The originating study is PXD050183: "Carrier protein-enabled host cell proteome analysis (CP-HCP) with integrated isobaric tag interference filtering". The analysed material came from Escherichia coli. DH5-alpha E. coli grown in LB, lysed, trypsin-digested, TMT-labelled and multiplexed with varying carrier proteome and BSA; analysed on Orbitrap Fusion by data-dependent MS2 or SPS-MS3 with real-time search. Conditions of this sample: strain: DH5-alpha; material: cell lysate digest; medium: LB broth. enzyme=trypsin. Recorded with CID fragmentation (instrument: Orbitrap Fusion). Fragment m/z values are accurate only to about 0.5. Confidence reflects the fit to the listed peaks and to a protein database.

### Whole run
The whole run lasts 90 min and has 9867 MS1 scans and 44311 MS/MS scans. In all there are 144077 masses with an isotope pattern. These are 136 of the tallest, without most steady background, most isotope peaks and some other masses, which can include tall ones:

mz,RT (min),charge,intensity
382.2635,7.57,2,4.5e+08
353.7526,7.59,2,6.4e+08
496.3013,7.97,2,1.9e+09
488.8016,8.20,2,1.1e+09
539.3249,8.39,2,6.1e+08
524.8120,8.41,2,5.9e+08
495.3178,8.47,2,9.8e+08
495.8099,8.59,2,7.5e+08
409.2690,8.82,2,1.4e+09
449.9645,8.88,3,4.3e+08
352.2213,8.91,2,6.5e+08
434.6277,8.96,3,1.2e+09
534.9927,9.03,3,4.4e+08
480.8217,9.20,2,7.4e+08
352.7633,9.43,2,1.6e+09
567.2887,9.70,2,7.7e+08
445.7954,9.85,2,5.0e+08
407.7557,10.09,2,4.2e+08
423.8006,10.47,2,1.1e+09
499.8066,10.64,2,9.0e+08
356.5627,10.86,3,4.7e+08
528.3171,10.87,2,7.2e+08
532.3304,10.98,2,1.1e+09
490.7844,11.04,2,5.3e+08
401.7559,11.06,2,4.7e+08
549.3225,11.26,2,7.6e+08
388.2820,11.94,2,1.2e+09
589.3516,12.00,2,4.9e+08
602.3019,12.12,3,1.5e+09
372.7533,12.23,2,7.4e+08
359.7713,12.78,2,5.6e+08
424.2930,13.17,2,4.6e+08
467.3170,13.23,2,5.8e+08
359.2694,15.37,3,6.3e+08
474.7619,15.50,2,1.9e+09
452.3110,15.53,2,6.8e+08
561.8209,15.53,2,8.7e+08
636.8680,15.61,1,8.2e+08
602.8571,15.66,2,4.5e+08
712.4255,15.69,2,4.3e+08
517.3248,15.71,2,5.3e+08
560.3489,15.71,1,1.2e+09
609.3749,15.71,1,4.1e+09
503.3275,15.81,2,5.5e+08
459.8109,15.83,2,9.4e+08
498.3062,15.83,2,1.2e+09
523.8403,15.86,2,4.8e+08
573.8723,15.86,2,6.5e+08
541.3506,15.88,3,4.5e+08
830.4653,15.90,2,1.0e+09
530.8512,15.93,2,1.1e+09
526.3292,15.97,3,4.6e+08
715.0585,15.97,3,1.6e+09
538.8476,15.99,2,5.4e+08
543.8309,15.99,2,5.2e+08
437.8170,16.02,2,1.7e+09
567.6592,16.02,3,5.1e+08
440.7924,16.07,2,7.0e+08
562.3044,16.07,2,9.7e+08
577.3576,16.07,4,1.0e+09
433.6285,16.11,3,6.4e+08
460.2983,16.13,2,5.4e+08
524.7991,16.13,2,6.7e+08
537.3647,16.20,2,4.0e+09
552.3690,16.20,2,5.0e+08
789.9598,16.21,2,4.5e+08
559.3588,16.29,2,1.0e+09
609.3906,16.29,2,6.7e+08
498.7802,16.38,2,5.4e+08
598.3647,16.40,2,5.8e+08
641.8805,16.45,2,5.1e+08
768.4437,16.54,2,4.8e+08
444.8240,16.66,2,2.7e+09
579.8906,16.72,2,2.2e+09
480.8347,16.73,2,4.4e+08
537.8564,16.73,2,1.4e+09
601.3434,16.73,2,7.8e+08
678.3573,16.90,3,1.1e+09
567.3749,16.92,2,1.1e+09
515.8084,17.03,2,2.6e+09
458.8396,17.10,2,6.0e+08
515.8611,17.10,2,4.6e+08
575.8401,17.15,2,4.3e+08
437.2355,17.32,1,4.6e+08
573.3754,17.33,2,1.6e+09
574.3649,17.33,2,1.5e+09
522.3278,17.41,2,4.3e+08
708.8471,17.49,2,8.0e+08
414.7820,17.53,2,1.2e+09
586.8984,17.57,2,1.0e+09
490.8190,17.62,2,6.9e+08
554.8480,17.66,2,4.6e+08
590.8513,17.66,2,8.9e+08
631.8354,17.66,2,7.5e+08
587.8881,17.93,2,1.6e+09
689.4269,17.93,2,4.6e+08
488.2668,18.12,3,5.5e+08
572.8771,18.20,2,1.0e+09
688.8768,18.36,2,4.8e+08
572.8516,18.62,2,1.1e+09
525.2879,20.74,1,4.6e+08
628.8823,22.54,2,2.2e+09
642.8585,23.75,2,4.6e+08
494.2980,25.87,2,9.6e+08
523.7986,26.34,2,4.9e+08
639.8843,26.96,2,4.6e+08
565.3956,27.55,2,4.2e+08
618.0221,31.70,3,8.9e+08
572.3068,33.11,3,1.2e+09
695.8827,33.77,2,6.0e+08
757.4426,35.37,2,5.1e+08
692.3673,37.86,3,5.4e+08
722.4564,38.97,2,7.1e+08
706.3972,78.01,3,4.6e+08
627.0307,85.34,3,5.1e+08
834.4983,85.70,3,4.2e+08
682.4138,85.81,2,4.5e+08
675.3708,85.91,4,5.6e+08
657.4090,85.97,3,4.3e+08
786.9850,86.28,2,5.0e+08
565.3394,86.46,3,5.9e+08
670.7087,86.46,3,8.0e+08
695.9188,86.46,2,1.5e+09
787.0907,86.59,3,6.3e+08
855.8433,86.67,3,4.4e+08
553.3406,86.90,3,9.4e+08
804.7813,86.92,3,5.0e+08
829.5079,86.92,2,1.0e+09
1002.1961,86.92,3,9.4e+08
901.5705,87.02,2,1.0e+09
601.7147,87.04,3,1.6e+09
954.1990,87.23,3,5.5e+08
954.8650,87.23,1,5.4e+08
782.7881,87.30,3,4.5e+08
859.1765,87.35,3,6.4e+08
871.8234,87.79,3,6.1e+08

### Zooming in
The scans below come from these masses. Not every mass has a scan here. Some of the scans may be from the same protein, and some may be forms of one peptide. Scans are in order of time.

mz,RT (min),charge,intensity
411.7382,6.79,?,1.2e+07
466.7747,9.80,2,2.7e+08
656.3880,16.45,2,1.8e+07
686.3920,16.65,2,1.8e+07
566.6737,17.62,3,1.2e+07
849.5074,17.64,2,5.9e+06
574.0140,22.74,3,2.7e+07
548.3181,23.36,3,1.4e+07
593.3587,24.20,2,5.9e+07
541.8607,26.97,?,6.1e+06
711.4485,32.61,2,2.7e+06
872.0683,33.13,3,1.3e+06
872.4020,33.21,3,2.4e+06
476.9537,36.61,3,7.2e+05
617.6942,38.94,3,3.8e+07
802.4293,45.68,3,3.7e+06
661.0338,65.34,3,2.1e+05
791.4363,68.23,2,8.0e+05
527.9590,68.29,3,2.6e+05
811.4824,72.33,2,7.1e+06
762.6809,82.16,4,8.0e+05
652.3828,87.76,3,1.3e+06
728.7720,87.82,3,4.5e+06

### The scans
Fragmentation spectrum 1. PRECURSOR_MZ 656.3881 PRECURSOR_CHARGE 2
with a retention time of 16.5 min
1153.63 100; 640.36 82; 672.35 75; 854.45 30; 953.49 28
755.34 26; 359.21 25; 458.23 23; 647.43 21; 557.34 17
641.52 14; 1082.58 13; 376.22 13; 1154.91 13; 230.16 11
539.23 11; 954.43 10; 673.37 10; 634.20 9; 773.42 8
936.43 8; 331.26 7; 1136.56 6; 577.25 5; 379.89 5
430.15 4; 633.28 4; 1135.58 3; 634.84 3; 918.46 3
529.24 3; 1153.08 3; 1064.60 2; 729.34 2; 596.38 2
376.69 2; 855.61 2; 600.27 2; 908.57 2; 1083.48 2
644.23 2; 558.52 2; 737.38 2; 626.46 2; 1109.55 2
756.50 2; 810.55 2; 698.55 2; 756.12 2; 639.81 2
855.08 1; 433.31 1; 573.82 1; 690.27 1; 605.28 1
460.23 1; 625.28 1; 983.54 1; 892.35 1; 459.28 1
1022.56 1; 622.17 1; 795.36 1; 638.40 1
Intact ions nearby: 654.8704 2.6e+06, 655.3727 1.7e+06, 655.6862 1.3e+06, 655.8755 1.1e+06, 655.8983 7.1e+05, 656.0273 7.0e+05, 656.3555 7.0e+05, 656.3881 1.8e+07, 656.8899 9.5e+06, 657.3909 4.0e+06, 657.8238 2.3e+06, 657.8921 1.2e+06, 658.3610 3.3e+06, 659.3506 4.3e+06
Annotation:
331.26: a1
359.21: b1
376.22: y1
430.15: a2
458.23: b2
459.28: b2 M+1
529.24: a3
539.23: y2 or b3-H2O
557.34: b3
558.52: b3 M+1
640.36: y3
641.52: y3 M+1
647.43: precursor-H2O++
672.35: b4
673.37: b4 M+1
755.34: y4
773.42: b5
854.45: y5
918.46: b6-H2O
936.43: b6
953.49: y6
954.43: y6 M+1
Putative peptide: (tmt)-EVVDTYK(tmt) (0.99)
Source protein: Uncharacterized sulfatase YdeN (ydeN, P77318)

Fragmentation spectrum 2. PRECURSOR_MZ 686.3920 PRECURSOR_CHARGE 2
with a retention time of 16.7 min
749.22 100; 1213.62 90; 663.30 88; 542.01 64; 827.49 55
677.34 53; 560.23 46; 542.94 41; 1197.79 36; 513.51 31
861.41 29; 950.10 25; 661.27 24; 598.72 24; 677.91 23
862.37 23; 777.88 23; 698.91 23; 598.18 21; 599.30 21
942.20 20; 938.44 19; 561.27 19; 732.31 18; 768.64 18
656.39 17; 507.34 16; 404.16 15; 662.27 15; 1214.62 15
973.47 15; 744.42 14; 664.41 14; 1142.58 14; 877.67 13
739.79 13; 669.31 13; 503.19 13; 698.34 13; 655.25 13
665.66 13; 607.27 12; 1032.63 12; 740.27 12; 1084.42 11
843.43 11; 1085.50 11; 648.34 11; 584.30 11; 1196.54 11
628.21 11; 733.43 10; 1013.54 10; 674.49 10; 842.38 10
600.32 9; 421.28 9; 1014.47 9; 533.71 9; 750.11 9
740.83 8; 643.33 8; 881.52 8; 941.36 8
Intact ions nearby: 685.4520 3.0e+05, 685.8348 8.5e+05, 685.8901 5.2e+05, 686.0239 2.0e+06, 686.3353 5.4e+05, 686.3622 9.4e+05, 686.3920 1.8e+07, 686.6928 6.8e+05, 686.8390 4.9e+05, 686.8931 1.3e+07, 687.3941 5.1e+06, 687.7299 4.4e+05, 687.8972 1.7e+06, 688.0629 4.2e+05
Annotation:
628.21: b4
643.33: y6
677.34: precursor-H2O++
744.42: y7
842.38: b6
881.52: y8
938.44: y9
1013.54: b8
1084.42: b9
1197.79: b10
Putative peptide: (tmt)-GFGHTLGNALR (0.99)
Source protein: DNA-directed RNA polymerase subunit alpha (rpoA, P0A7Z6)

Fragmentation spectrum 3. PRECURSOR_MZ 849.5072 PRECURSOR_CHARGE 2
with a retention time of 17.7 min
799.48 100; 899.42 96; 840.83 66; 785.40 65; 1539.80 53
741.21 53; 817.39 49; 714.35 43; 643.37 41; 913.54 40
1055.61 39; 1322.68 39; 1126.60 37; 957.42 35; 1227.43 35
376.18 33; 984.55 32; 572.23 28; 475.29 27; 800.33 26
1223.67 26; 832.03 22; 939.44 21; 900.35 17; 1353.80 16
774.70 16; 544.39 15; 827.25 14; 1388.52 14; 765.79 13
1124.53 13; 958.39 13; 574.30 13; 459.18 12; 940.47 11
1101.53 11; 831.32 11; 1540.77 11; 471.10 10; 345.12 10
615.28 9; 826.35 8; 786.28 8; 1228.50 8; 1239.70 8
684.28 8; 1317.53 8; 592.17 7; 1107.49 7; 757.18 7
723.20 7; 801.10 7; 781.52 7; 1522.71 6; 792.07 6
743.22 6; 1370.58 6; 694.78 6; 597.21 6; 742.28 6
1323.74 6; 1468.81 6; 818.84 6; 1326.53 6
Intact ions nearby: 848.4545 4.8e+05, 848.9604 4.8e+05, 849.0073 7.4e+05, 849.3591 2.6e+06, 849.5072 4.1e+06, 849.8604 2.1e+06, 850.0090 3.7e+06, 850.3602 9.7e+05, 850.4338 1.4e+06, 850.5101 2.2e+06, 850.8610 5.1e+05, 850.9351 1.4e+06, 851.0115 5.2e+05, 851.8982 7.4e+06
Annotation:
345.12: b1
376.18: y1
459.18: b2
475.29: y2
544.39: a3
572.23: b3
574.30: y3
615.28: a4
643.37: b4
684.28: y4-H2O
714.35: b5
781.52: y5-H2O
785.40: b6
786.28: b6 M+1
799.48: y5
800.33: y5 M+1
840.83: precursor-H2O++
899.42: b7
900.35: b7 M+1
913.54: y6
984.55: y7
1055.61: y8
1107.49: b9-NH3
1124.53: b9
1126.60: y9
1223.67: b10
1239.70: y10
1322.68: b11
1323.74: b11 M+1
1353.80: y11
Putative peptide: (tmt)-DNLAAANPQVVK(tmt) (0.99)
Source protein: Uncharacterized sulfatase YdeN (ydeN, P77318)

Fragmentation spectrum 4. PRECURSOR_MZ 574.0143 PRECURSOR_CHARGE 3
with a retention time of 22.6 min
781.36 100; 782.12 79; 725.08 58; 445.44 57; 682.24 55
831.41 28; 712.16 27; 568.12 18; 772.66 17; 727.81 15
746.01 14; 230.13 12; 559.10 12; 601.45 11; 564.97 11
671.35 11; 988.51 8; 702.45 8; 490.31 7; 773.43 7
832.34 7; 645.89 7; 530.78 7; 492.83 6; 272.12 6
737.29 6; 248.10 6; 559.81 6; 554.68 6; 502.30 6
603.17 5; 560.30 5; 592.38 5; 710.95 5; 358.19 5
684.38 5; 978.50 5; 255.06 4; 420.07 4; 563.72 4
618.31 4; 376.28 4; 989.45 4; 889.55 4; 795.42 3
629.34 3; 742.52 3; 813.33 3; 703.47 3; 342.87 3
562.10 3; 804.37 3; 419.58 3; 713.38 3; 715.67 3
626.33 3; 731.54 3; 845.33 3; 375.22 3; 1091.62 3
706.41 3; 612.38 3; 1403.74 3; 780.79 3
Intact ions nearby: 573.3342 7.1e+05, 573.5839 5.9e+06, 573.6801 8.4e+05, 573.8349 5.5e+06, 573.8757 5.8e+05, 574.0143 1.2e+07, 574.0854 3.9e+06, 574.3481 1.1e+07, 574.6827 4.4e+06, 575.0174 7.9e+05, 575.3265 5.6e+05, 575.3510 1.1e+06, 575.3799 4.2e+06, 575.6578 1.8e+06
Annotation:
272.12: y2
358.19: b1
445.44: y5++
502.30: b3
568.12: precursor-H2O+++
601.45: b4
612.38: y3-NH3
629.34: y3
682.24: y10++
684.38: b5-H2O
702.45: b5
703.47: b5 M+1
725.08: b9++
742.52: y4
831.41: b6
832.34: b6 M+1
889.55: y5
978.50: b7
1091.62: b8
Putative peptide: (tmt)-QGSVTEFLK(tmt)PR (0.99)
Source protein: DNA-directed RNA polymerase subunit alpha (rpoA, P0A7Z6)

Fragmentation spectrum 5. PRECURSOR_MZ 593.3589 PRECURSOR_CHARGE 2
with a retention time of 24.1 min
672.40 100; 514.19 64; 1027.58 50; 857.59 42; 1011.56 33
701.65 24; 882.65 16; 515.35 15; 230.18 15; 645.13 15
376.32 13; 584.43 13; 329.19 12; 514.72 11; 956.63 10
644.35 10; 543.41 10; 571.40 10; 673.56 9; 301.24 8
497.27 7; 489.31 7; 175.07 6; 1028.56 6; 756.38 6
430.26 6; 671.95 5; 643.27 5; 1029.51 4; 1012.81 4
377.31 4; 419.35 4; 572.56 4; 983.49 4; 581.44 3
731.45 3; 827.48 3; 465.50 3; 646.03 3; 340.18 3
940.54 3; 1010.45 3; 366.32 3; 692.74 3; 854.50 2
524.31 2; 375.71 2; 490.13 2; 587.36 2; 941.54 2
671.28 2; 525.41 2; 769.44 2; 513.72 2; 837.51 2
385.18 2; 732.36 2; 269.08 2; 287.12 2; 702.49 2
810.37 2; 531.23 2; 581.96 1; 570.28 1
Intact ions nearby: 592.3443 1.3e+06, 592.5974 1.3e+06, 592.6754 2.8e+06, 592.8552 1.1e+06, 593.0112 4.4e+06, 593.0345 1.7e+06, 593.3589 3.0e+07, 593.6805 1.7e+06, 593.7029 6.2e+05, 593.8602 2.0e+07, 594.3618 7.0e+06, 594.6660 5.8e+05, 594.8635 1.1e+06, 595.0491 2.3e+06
Annotation:
175.07: y1
287.12: y2-NH3
301.24: a1
329.19: b1
430.26: b2
497.27: y4-NH3
514.19: y4
543.41: b3
584.43: precursor-H2O++
643.27: y5
644.35: a4
672.40: b4
673.56: b4 M+1
756.38: y6
769.44: b5
854.50: a6
857.59: y7
882.65: b6
1011.56: b7
Putative peptide: (tmt)-VTLEPLER (0.99)
Source protein: DNA-directed RNA polymerase subunit alpha (rpoA, P0A7Z6)

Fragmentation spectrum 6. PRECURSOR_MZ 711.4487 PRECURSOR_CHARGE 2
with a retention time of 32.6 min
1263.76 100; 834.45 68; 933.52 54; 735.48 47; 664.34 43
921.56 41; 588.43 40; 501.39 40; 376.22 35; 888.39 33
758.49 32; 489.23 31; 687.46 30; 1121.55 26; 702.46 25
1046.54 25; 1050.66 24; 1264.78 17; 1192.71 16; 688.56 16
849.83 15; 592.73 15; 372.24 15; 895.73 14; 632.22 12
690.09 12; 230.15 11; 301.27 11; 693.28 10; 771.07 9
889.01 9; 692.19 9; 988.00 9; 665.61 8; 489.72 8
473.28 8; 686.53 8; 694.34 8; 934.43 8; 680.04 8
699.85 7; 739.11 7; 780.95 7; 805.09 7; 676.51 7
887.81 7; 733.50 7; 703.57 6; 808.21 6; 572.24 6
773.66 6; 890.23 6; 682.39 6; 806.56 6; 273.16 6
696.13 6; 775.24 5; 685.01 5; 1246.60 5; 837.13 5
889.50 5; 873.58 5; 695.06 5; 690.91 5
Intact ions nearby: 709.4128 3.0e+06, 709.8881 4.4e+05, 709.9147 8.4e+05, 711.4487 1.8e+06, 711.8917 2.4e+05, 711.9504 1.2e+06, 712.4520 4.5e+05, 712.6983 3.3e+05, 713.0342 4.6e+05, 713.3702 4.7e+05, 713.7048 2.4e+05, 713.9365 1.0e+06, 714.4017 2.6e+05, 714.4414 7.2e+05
Annotation:
273.16: a1
301.27: b1
372.24: b2
376.22: y1
473.28: a3
489.23: y2
501.39: b3
588.43: y3
664.34: b4
687.46: y4
688.56: y4 M+1
702.46: precursor-H2O++
735.48: b5
758.49: y5
834.45: b6
921.56: y6
933.52: b7
934.43: b7 M+1
1046.54: b8
1050.66: y7
1121.55: y8
Putative peptide: (tmt)-AAEYAVVLK(tmt) (0.99)
Source protein: D-allose-binding periplasmic protein (alsB, P39265)

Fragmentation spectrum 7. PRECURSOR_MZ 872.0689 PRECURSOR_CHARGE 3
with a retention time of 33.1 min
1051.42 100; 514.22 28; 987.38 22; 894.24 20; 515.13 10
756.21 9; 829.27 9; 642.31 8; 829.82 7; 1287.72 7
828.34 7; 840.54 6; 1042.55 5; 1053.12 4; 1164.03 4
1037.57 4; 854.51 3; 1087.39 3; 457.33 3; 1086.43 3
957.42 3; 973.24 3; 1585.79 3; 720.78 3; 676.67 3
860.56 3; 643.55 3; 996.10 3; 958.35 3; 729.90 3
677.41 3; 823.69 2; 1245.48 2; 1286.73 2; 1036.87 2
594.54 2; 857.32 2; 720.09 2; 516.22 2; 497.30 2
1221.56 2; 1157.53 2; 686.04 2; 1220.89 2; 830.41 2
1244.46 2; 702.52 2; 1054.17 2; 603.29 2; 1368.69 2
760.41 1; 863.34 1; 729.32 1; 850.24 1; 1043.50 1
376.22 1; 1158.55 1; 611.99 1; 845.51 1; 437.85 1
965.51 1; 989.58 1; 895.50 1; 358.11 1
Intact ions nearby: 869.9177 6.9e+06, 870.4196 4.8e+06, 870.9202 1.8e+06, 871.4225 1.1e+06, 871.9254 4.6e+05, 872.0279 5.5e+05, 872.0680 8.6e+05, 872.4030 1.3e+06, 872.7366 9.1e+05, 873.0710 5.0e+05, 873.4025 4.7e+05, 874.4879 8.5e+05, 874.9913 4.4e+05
Annotation:
497.30: y4-NH3
514.22: y4
515.13: y4 M+1
642.31: y5
756.21: b11-H2O++ or b11-NH3++
828.34: y6
829.27: b12++
857.32: b5-NH3
894.24: b13++
957.42: y7
958.35: y7 M+1
987.38: b14++
1051.42: b15++
1086.43: y8
1157.53: y9
1158.55: y9 M+1
Putative peptide: (tmt)-DYHDNFTTFSAEEWQPQNR (0.99)
Source protein: Uncharacterized sulfatase YdeN (ydeN, P77318)

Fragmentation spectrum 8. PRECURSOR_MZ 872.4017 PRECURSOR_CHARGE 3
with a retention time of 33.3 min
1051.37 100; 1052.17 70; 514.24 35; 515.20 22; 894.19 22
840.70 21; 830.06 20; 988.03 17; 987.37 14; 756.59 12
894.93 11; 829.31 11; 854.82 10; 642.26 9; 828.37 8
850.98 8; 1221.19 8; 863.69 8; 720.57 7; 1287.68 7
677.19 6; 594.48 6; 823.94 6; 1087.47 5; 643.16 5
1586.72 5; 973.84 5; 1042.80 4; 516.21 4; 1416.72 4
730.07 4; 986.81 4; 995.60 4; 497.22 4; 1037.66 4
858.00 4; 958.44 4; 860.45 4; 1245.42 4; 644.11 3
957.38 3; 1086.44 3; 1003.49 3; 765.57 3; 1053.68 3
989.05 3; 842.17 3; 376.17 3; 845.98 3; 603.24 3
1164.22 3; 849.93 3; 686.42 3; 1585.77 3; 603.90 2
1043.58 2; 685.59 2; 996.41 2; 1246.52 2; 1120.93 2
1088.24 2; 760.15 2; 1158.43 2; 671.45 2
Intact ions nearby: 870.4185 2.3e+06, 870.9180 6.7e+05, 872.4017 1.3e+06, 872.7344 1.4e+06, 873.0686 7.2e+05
Relative to scan 7, the neutral mass is about 1.00 Da heavier. Shared peaks include that scan's b13++, b14++, b15++, y4, y5, y6, y7 and y8.
Annotation:
497.22: y4-NH3
514.24: y4
642.26: y5
686.42: b9++
730.07: b10++
756.59: b11-H2O++
765.57: b11++
828.37: y6
830.06: b12++
894.19: b13++
957.38: y7
987.37: b14++
1051.37: b15++
1086.44: y8
1164.22: b17++
1221.19: b18++
Putative peptide: (tmt)-DYHDN(deam)FTTFSAEEWQPQNR (0.60); (tmt)-DYHDNFTTFSAEEWQ(deam)PQNR (0.10); (tmt)-DYHDNFTTFSAEEWQPQNR as its M+1 isotope (0.05); another sequence or form (0.25)
Source protein: Uncharacterized sulfatase YdeN (ydeN, P77318), if the peptide is right

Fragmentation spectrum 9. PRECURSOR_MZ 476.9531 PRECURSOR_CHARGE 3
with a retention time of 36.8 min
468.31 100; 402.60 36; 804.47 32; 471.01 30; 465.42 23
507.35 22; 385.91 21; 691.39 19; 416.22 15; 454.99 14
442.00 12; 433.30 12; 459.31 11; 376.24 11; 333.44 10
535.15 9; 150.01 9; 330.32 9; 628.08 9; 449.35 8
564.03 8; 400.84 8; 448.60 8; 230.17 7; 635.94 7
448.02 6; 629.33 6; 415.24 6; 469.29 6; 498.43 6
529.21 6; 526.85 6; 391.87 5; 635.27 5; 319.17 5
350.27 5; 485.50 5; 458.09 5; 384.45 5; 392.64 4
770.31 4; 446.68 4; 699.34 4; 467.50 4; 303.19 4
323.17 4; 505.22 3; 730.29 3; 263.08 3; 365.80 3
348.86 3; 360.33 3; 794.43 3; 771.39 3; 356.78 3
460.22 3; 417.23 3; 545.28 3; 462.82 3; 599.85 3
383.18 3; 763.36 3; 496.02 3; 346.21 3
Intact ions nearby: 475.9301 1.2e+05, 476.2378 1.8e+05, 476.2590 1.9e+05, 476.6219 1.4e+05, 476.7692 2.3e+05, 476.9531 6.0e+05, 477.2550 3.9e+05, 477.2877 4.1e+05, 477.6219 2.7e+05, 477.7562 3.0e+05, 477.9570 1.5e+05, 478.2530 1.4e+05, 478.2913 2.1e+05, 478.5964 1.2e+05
Annotation:
303.19: y2
365.80: y6++
416.22: y3
417.23: y3 M+1
442.00: y8-H2O++
471.01: precursor-H2O+++
507.35: b8++
529.21: b3
564.03: b9++
628.08: b10++
699.34: b5
730.29: y6
Putative peptide: (tmt)-ALDVATNVLQR (0.98)
Source protein: D-allose-binding periplasmic protein (alsB, P39265)

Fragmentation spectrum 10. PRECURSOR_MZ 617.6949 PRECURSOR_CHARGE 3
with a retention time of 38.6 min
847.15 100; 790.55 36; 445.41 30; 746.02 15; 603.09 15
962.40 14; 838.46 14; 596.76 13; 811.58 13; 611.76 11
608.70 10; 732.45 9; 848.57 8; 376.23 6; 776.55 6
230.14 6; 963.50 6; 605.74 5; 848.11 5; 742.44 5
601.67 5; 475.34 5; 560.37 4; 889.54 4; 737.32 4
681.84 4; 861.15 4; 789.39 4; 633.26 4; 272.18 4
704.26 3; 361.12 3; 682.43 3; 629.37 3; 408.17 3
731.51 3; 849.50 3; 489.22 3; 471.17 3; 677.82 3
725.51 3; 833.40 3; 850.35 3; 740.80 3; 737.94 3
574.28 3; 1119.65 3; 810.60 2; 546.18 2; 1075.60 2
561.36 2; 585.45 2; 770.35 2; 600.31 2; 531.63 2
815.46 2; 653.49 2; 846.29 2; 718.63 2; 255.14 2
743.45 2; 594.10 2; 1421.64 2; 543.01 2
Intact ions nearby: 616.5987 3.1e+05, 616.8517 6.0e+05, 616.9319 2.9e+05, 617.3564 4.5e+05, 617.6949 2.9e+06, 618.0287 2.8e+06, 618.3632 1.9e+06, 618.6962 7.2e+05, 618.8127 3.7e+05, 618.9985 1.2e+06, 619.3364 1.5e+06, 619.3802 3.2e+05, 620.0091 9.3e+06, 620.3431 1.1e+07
Relative to scan 4, the neutral mass is about 131.04 Da heavier. Shared peaks include that scan's y2, y3, y4, y5, y5++ and y10++. Moved by the same mass: scan 4's b1 to 489.22 (b2 here), b3 to 633.26 (b4 here), b4 to 732.45 (b5 here), b5 to 833.40 (b6 here), b6 to 962.40 (b7 here).
Annotation:
255.14: y2-NH3
272.18: y2
361.12: b1
445.41: y5++
471.17: b2-H2O
489.22: b2
560.37: y7++
603.09: b9-H2O++
629.37: y3
633.26: b4
653.49: y9++
681.84: y10++
725.51: y4-NH3
732.45: b5
742.44: y4
743.45: y4 M+1
746.02: y11++
790.55: b10++
815.46: b6-H2O
833.40: b6
889.54: y5
962.40: b7
963.50: b7 M+1
1119.65: y7
Putative peptide: (tmt)-MQGSVTEFLK(tmt)PR (0.99)
Source protein: DNA-directed RNA polymerase subunit alpha (rpoA, P0A7Z6)

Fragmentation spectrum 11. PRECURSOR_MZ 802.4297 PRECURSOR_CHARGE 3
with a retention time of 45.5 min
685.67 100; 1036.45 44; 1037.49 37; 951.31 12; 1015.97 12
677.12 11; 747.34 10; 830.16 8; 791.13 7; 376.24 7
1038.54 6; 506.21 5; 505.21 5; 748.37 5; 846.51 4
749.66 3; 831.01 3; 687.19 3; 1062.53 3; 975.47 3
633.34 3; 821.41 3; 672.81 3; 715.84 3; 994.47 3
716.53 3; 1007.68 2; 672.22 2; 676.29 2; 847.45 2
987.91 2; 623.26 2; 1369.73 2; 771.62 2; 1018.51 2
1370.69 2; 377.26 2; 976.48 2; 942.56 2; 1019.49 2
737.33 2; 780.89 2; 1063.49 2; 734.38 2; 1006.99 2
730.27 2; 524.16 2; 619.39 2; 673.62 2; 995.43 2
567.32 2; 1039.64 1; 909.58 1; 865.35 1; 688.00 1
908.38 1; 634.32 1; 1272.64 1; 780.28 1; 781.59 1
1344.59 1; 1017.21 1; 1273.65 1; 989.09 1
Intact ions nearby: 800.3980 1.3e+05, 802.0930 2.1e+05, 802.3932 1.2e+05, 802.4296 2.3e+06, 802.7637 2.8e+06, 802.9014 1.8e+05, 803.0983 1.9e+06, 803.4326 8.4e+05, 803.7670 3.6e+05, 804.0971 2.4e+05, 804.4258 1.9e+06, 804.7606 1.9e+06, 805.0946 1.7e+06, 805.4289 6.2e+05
Annotation:
376.24: y1
377.26: y1 M+1
505.21: y2
506.21: b2
633.34: y3
634.32: y3 M+1
672.22: b10++
676.29: y10-H2O++
677.12: y10-NH3++
685.67: y10++
715.84: b11++
747.34: y4
748.37: y4 M+1
749.66: y11++
821.41: b5
830.16: b13++
846.51: y5
847.45: y5 M+1
951.31: b15++
975.47: y6
976.48: y6 M+1
1015.97: b16++
1018.51: b7-H2O
1036.45: b7
1037.49: b7 M+1
1062.53: y7
1063.49: y7 M+1
1272.64: y9
1273.65: y9 M+1
1369.73: y10
1370.69: y10 M+1
Putative peptide: (tmt)-EFIDSSQPPLSEVNQEK(tmt) (0.99)
Source protein: Uncharacterized sulfatase YdeN (ydeN, P77318)

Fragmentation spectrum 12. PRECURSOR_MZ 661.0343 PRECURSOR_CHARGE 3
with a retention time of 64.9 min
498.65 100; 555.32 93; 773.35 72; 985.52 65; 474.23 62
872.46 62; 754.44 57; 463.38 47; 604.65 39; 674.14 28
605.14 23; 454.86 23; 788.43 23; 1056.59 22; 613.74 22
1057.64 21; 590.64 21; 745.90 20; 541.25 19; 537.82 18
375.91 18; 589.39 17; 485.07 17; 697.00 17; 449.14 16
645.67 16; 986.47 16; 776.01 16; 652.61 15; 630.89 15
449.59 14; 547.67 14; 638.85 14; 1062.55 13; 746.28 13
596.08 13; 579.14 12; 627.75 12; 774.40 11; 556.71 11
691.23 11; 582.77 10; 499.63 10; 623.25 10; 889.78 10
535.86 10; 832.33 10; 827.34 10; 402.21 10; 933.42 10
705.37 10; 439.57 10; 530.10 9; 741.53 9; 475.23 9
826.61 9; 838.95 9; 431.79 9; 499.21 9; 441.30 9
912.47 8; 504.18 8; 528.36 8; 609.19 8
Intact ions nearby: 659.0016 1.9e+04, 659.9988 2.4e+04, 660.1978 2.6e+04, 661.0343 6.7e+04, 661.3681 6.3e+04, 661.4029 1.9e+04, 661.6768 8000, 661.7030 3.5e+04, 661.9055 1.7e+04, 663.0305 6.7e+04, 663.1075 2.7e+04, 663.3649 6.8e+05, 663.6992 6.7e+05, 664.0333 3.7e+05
Annotation:
463.38: b6++
474.23: y3
475.23: y3 M+1
498.65: b7++
555.32: b8++
604.65: b9++
697.00: b11++
754.44: b12++
773.35: y6
774.40: y6 M+1
788.43: b5
872.46: y7
985.52: y8
986.47: y8 M+1
1056.59: y9
Putative peptide: (tmt)-NTTQNHALVLADWLR (0.99)
Source protein: Uncharacterized protein YeaO (yeaO, P76243)

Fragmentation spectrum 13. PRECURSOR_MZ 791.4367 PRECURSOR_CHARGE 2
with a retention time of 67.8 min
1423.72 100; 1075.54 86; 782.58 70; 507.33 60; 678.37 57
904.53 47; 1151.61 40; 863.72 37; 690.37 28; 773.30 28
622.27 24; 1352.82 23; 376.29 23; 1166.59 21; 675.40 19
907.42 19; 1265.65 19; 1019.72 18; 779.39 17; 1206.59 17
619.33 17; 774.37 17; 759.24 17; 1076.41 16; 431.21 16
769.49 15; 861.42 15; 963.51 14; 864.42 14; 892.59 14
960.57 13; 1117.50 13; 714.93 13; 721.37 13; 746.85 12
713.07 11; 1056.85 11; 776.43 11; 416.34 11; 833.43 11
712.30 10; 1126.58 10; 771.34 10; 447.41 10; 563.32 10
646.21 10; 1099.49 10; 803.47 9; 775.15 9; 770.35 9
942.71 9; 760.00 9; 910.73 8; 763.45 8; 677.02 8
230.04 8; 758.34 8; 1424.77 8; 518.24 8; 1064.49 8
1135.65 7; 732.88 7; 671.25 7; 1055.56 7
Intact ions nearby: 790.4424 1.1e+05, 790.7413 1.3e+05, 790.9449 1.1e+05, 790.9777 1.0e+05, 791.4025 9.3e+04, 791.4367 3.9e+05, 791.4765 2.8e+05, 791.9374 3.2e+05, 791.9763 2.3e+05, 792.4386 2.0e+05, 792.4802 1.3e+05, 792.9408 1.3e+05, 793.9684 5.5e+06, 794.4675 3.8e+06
Annotation:
376.29: y1
431.21: b2
507.33: y2
622.27: y3
675.40: b4
721.37: y4
782.58: precursor-H2O++
833.43: a5
861.42: b5
907.42: y5
960.57: b6
1075.54: b7
1076.41: b7 M+1
1151.61: y7
1206.59: b8
1265.65: y8
Putative peptide: (tmt)-SNPFWVDMK(tmt) (0.99)
Source protein: D-allose-binding periplasmic protein (alsB, P39265)

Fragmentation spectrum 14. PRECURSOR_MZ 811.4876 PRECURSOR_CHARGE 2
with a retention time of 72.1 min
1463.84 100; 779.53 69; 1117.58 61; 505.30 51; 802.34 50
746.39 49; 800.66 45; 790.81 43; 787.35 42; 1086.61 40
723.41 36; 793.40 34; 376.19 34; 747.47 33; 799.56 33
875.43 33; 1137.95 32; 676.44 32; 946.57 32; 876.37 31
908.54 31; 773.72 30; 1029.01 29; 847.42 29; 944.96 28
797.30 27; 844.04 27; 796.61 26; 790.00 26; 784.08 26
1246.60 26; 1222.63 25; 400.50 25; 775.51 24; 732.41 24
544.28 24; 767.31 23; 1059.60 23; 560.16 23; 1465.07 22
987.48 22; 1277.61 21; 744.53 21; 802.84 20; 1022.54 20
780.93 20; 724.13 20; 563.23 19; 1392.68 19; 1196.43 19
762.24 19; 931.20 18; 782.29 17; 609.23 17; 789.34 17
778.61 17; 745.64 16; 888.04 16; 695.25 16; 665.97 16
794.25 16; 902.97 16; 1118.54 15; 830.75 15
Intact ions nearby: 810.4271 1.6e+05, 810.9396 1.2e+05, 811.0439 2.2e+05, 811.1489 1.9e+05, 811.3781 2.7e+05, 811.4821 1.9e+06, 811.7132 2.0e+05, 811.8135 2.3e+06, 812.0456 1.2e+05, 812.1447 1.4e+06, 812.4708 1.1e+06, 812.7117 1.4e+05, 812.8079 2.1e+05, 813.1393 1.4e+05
Annotation:
376.19: y1
505.30: y2
563.23: b3
676.44: b4
775.51: b5
802.34: precursor-H2O++
847.42: y5
946.57: y6
1059.60: y7
1117.58: b8
1118.54: b8 M+1
1222.63: y8
1246.60: b9
Putative peptide: (tmt)-GIYLVNLDEK(tmt) (0.99)
Source protein: D-allose-binding periplasmic protein (alsB, P39265)

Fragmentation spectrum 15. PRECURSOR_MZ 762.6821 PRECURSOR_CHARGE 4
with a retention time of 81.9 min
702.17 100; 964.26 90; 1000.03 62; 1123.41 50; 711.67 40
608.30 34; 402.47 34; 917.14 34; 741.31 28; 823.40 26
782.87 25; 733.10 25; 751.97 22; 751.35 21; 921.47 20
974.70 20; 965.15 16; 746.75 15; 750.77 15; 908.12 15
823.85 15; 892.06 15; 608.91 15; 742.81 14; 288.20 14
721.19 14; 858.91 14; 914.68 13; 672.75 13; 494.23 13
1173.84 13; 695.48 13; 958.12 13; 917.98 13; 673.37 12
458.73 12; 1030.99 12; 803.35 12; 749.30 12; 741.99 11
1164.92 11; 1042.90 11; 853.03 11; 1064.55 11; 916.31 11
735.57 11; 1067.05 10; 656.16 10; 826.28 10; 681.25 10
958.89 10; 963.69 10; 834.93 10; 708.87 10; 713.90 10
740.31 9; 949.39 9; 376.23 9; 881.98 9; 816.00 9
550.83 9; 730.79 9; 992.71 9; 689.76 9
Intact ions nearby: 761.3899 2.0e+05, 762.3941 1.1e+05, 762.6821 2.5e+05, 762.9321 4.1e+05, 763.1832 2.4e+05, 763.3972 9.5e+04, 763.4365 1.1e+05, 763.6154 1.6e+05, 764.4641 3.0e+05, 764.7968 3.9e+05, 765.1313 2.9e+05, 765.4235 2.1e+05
Annotation:
288.20: y2
402.47: b3++ or y7++
458.73: b4++ or y8++
550.83: b6++
608.30: b7++
702.17: y10++ or y6
711.67: y16+++ or b12+++
749.30: y17+++ or b13+++
803.35: y7 or b3
823.40: b10++
917.14: y13++
974.70: y14++
1030.99: y15++
1067.05: y16++ or b12++
1123.41: b13++ or y17++
1173.84: b14++
Putative peptide: (tmt)-K(tmt)TDLALDEWDK(tmt)EITPSTELR (0.99)
Source protein: Uncharacterized protein YeaO (yeaO, P76243)

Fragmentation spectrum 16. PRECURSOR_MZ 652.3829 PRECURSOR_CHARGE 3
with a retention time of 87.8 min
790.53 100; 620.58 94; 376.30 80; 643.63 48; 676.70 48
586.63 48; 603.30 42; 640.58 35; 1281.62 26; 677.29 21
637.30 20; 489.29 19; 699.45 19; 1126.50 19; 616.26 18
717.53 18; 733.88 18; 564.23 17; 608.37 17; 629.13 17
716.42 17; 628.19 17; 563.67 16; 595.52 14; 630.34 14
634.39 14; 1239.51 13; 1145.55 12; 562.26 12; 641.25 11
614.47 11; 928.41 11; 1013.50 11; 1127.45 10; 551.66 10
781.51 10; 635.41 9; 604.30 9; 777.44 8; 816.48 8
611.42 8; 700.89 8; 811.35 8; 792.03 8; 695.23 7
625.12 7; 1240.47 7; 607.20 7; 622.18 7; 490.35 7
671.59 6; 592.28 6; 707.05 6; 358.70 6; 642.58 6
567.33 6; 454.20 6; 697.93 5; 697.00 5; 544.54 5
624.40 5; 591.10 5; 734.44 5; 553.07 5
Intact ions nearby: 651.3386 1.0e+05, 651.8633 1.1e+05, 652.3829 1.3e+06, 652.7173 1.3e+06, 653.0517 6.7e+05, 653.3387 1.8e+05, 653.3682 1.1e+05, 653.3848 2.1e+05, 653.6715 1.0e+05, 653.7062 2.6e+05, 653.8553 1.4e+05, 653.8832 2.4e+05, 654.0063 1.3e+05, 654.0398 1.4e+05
Annotation:
358.70: y4++
376.30: y1
489.29: y2
490.35: y2 M+1
564.23: b10++
603.30: y3
604.30: y3 M+1
611.42: b11-H2O++
620.58: b11++
640.58: y9-H2O++
676.70: b12++
697.93: y10-H2O++
699.45: y4-NH3
707.05: y10++
716.42: y4
733.88: b13++
781.51: b14-H2O++
790.53: b14++
1013.50: b9
1126.50: b10
1127.45: b10 M+1
1239.51: b11
1240.47: b11 M+1
Putative peptide: EGVQEDILEILLNLK(tmt) (0.99)
Source protein: DNA-directed RNA polymerase subunit alpha (rpoA, P0A7Z6)

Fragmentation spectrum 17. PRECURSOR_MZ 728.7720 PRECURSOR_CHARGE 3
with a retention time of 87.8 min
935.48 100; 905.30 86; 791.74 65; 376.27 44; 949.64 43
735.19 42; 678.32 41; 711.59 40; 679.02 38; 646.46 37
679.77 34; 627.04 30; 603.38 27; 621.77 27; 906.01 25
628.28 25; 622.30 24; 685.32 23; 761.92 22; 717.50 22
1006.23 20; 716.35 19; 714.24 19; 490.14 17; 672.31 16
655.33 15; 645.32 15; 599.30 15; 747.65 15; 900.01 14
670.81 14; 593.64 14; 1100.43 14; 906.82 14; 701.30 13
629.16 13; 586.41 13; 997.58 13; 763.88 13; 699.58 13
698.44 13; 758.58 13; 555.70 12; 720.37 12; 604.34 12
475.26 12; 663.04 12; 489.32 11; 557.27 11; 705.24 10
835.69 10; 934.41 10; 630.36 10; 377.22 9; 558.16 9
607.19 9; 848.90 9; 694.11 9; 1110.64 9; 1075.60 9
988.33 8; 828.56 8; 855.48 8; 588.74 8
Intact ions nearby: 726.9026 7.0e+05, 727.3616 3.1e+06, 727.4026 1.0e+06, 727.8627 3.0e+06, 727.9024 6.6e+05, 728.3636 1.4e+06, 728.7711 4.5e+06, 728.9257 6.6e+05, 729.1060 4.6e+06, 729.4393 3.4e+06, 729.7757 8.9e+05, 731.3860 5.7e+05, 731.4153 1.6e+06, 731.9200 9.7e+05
Relative to scan 16, this peptide measures about 229.17 Da heavier. Shared peaks include scan 16's y1, y2, y3 and y4. Shifted by that mass, divided by the ion's charge: scan 16's b10++ to 678.32, b11++ to 735.19, b12++ to 791.74, b14++ to 905.30.
Annotation:
376.27: y1
377.22: y1 M+1
489.32: y2
557.27: b8++
603.38: y3
604.34: y3 M+1
621.77: b9++
678.32: b10++
716.35: y4
735.19: b11++
791.74: b12++
835.69: y12++
905.30: b14++
Putative peptide: (tmt)-EGVQEDILEILLNLK(tmt) (0.90)
Source protein: DNA-directed RNA polymerase subunit alpha (rpoA, P0A7Z6)

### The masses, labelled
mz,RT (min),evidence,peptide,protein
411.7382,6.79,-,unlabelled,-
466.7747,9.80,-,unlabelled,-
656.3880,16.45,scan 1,(tmt)-EVVDTYK(tmt),ydeN
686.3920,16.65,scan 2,(tmt)-GFGHTLGNALR,rpoA
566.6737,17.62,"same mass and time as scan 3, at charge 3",(tmt)-DNLAAANPQVVK(tmt),ydeN
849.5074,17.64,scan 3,(tmt)-DNLAAANPQVVK(tmt),ydeN
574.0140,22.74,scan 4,(tmt)-QGSVTEFLK(tmt)PR,rpoA
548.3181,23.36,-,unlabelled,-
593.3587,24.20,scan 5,(tmt)-VTLEPLER,rpoA
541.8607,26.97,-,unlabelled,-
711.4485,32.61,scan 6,(tmt)-AAEYAVVLK(tmt),alsB
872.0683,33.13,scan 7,(tmt)-DYHDNFTTFSAEEWQPQNR,ydeN
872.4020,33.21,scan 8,(tmt)-DYHDN(deam)FTTFSAEEWQPQNR (uncertain),"ydeN, if the peptide is right"
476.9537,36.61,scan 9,(tmt)-ALDVATNVLQR,alsB
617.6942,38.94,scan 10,(tmt)-MQGSVTEFLK(tmt)PR,rpoA
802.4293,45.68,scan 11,(tmt)-EFIDSSQPPLSEVNQEK(tmt),ydeN
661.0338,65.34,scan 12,(tmt)-NTTQNHALVLADWLR,yeaO
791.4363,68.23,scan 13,(tmt)-SNPFWVDMK(tmt),alsB
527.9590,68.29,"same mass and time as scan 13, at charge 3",(tmt)-SNPFWVDMK(tmt),alsB
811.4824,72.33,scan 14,(tmt)-GIYLVNLDEK(tmt),alsB
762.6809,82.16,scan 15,(tmt)-K(tmt)TDLALDEWDK(tmt)EITPSTELR,yeaO
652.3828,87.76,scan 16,EGVQEDILEILLNLK(tmt),rpoA
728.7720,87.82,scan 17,(tmt)-EGVQEDILEILLNLK(tmt),rpoA

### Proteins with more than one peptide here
- Scans 1, 3, 7 and 11: 4 peptides of Uncharacterized sulfatase YdeN (ydeN, P77318). These scans cover residues 89-95, 202-220, 513-524 and 532-548 of its 560 residues. Scan 8 may belong here too.
- Scans 2, 4, 5, 10, 16 and 17: 5 peptides of DNA-directed RNA polymerase subunit alpha (rpoA, P0A7Z6). These scans cover residues 1-12, 26-44 and 72-86 of its 329 residues.
- Scans 6, 9, 13 and 14: 4 peptides of D-allose-binding periplasmic protein (alsB, P39265). These scans cover residues 24-32, 35-43, 107-116 and 203-213 of its 311 residues.
- Scans 12 and 15: 2 peptides of Uncharacterized protein YeaO (yeaO, P76243). These scans cover residues 32-51 and 99-113 of its 115 residues.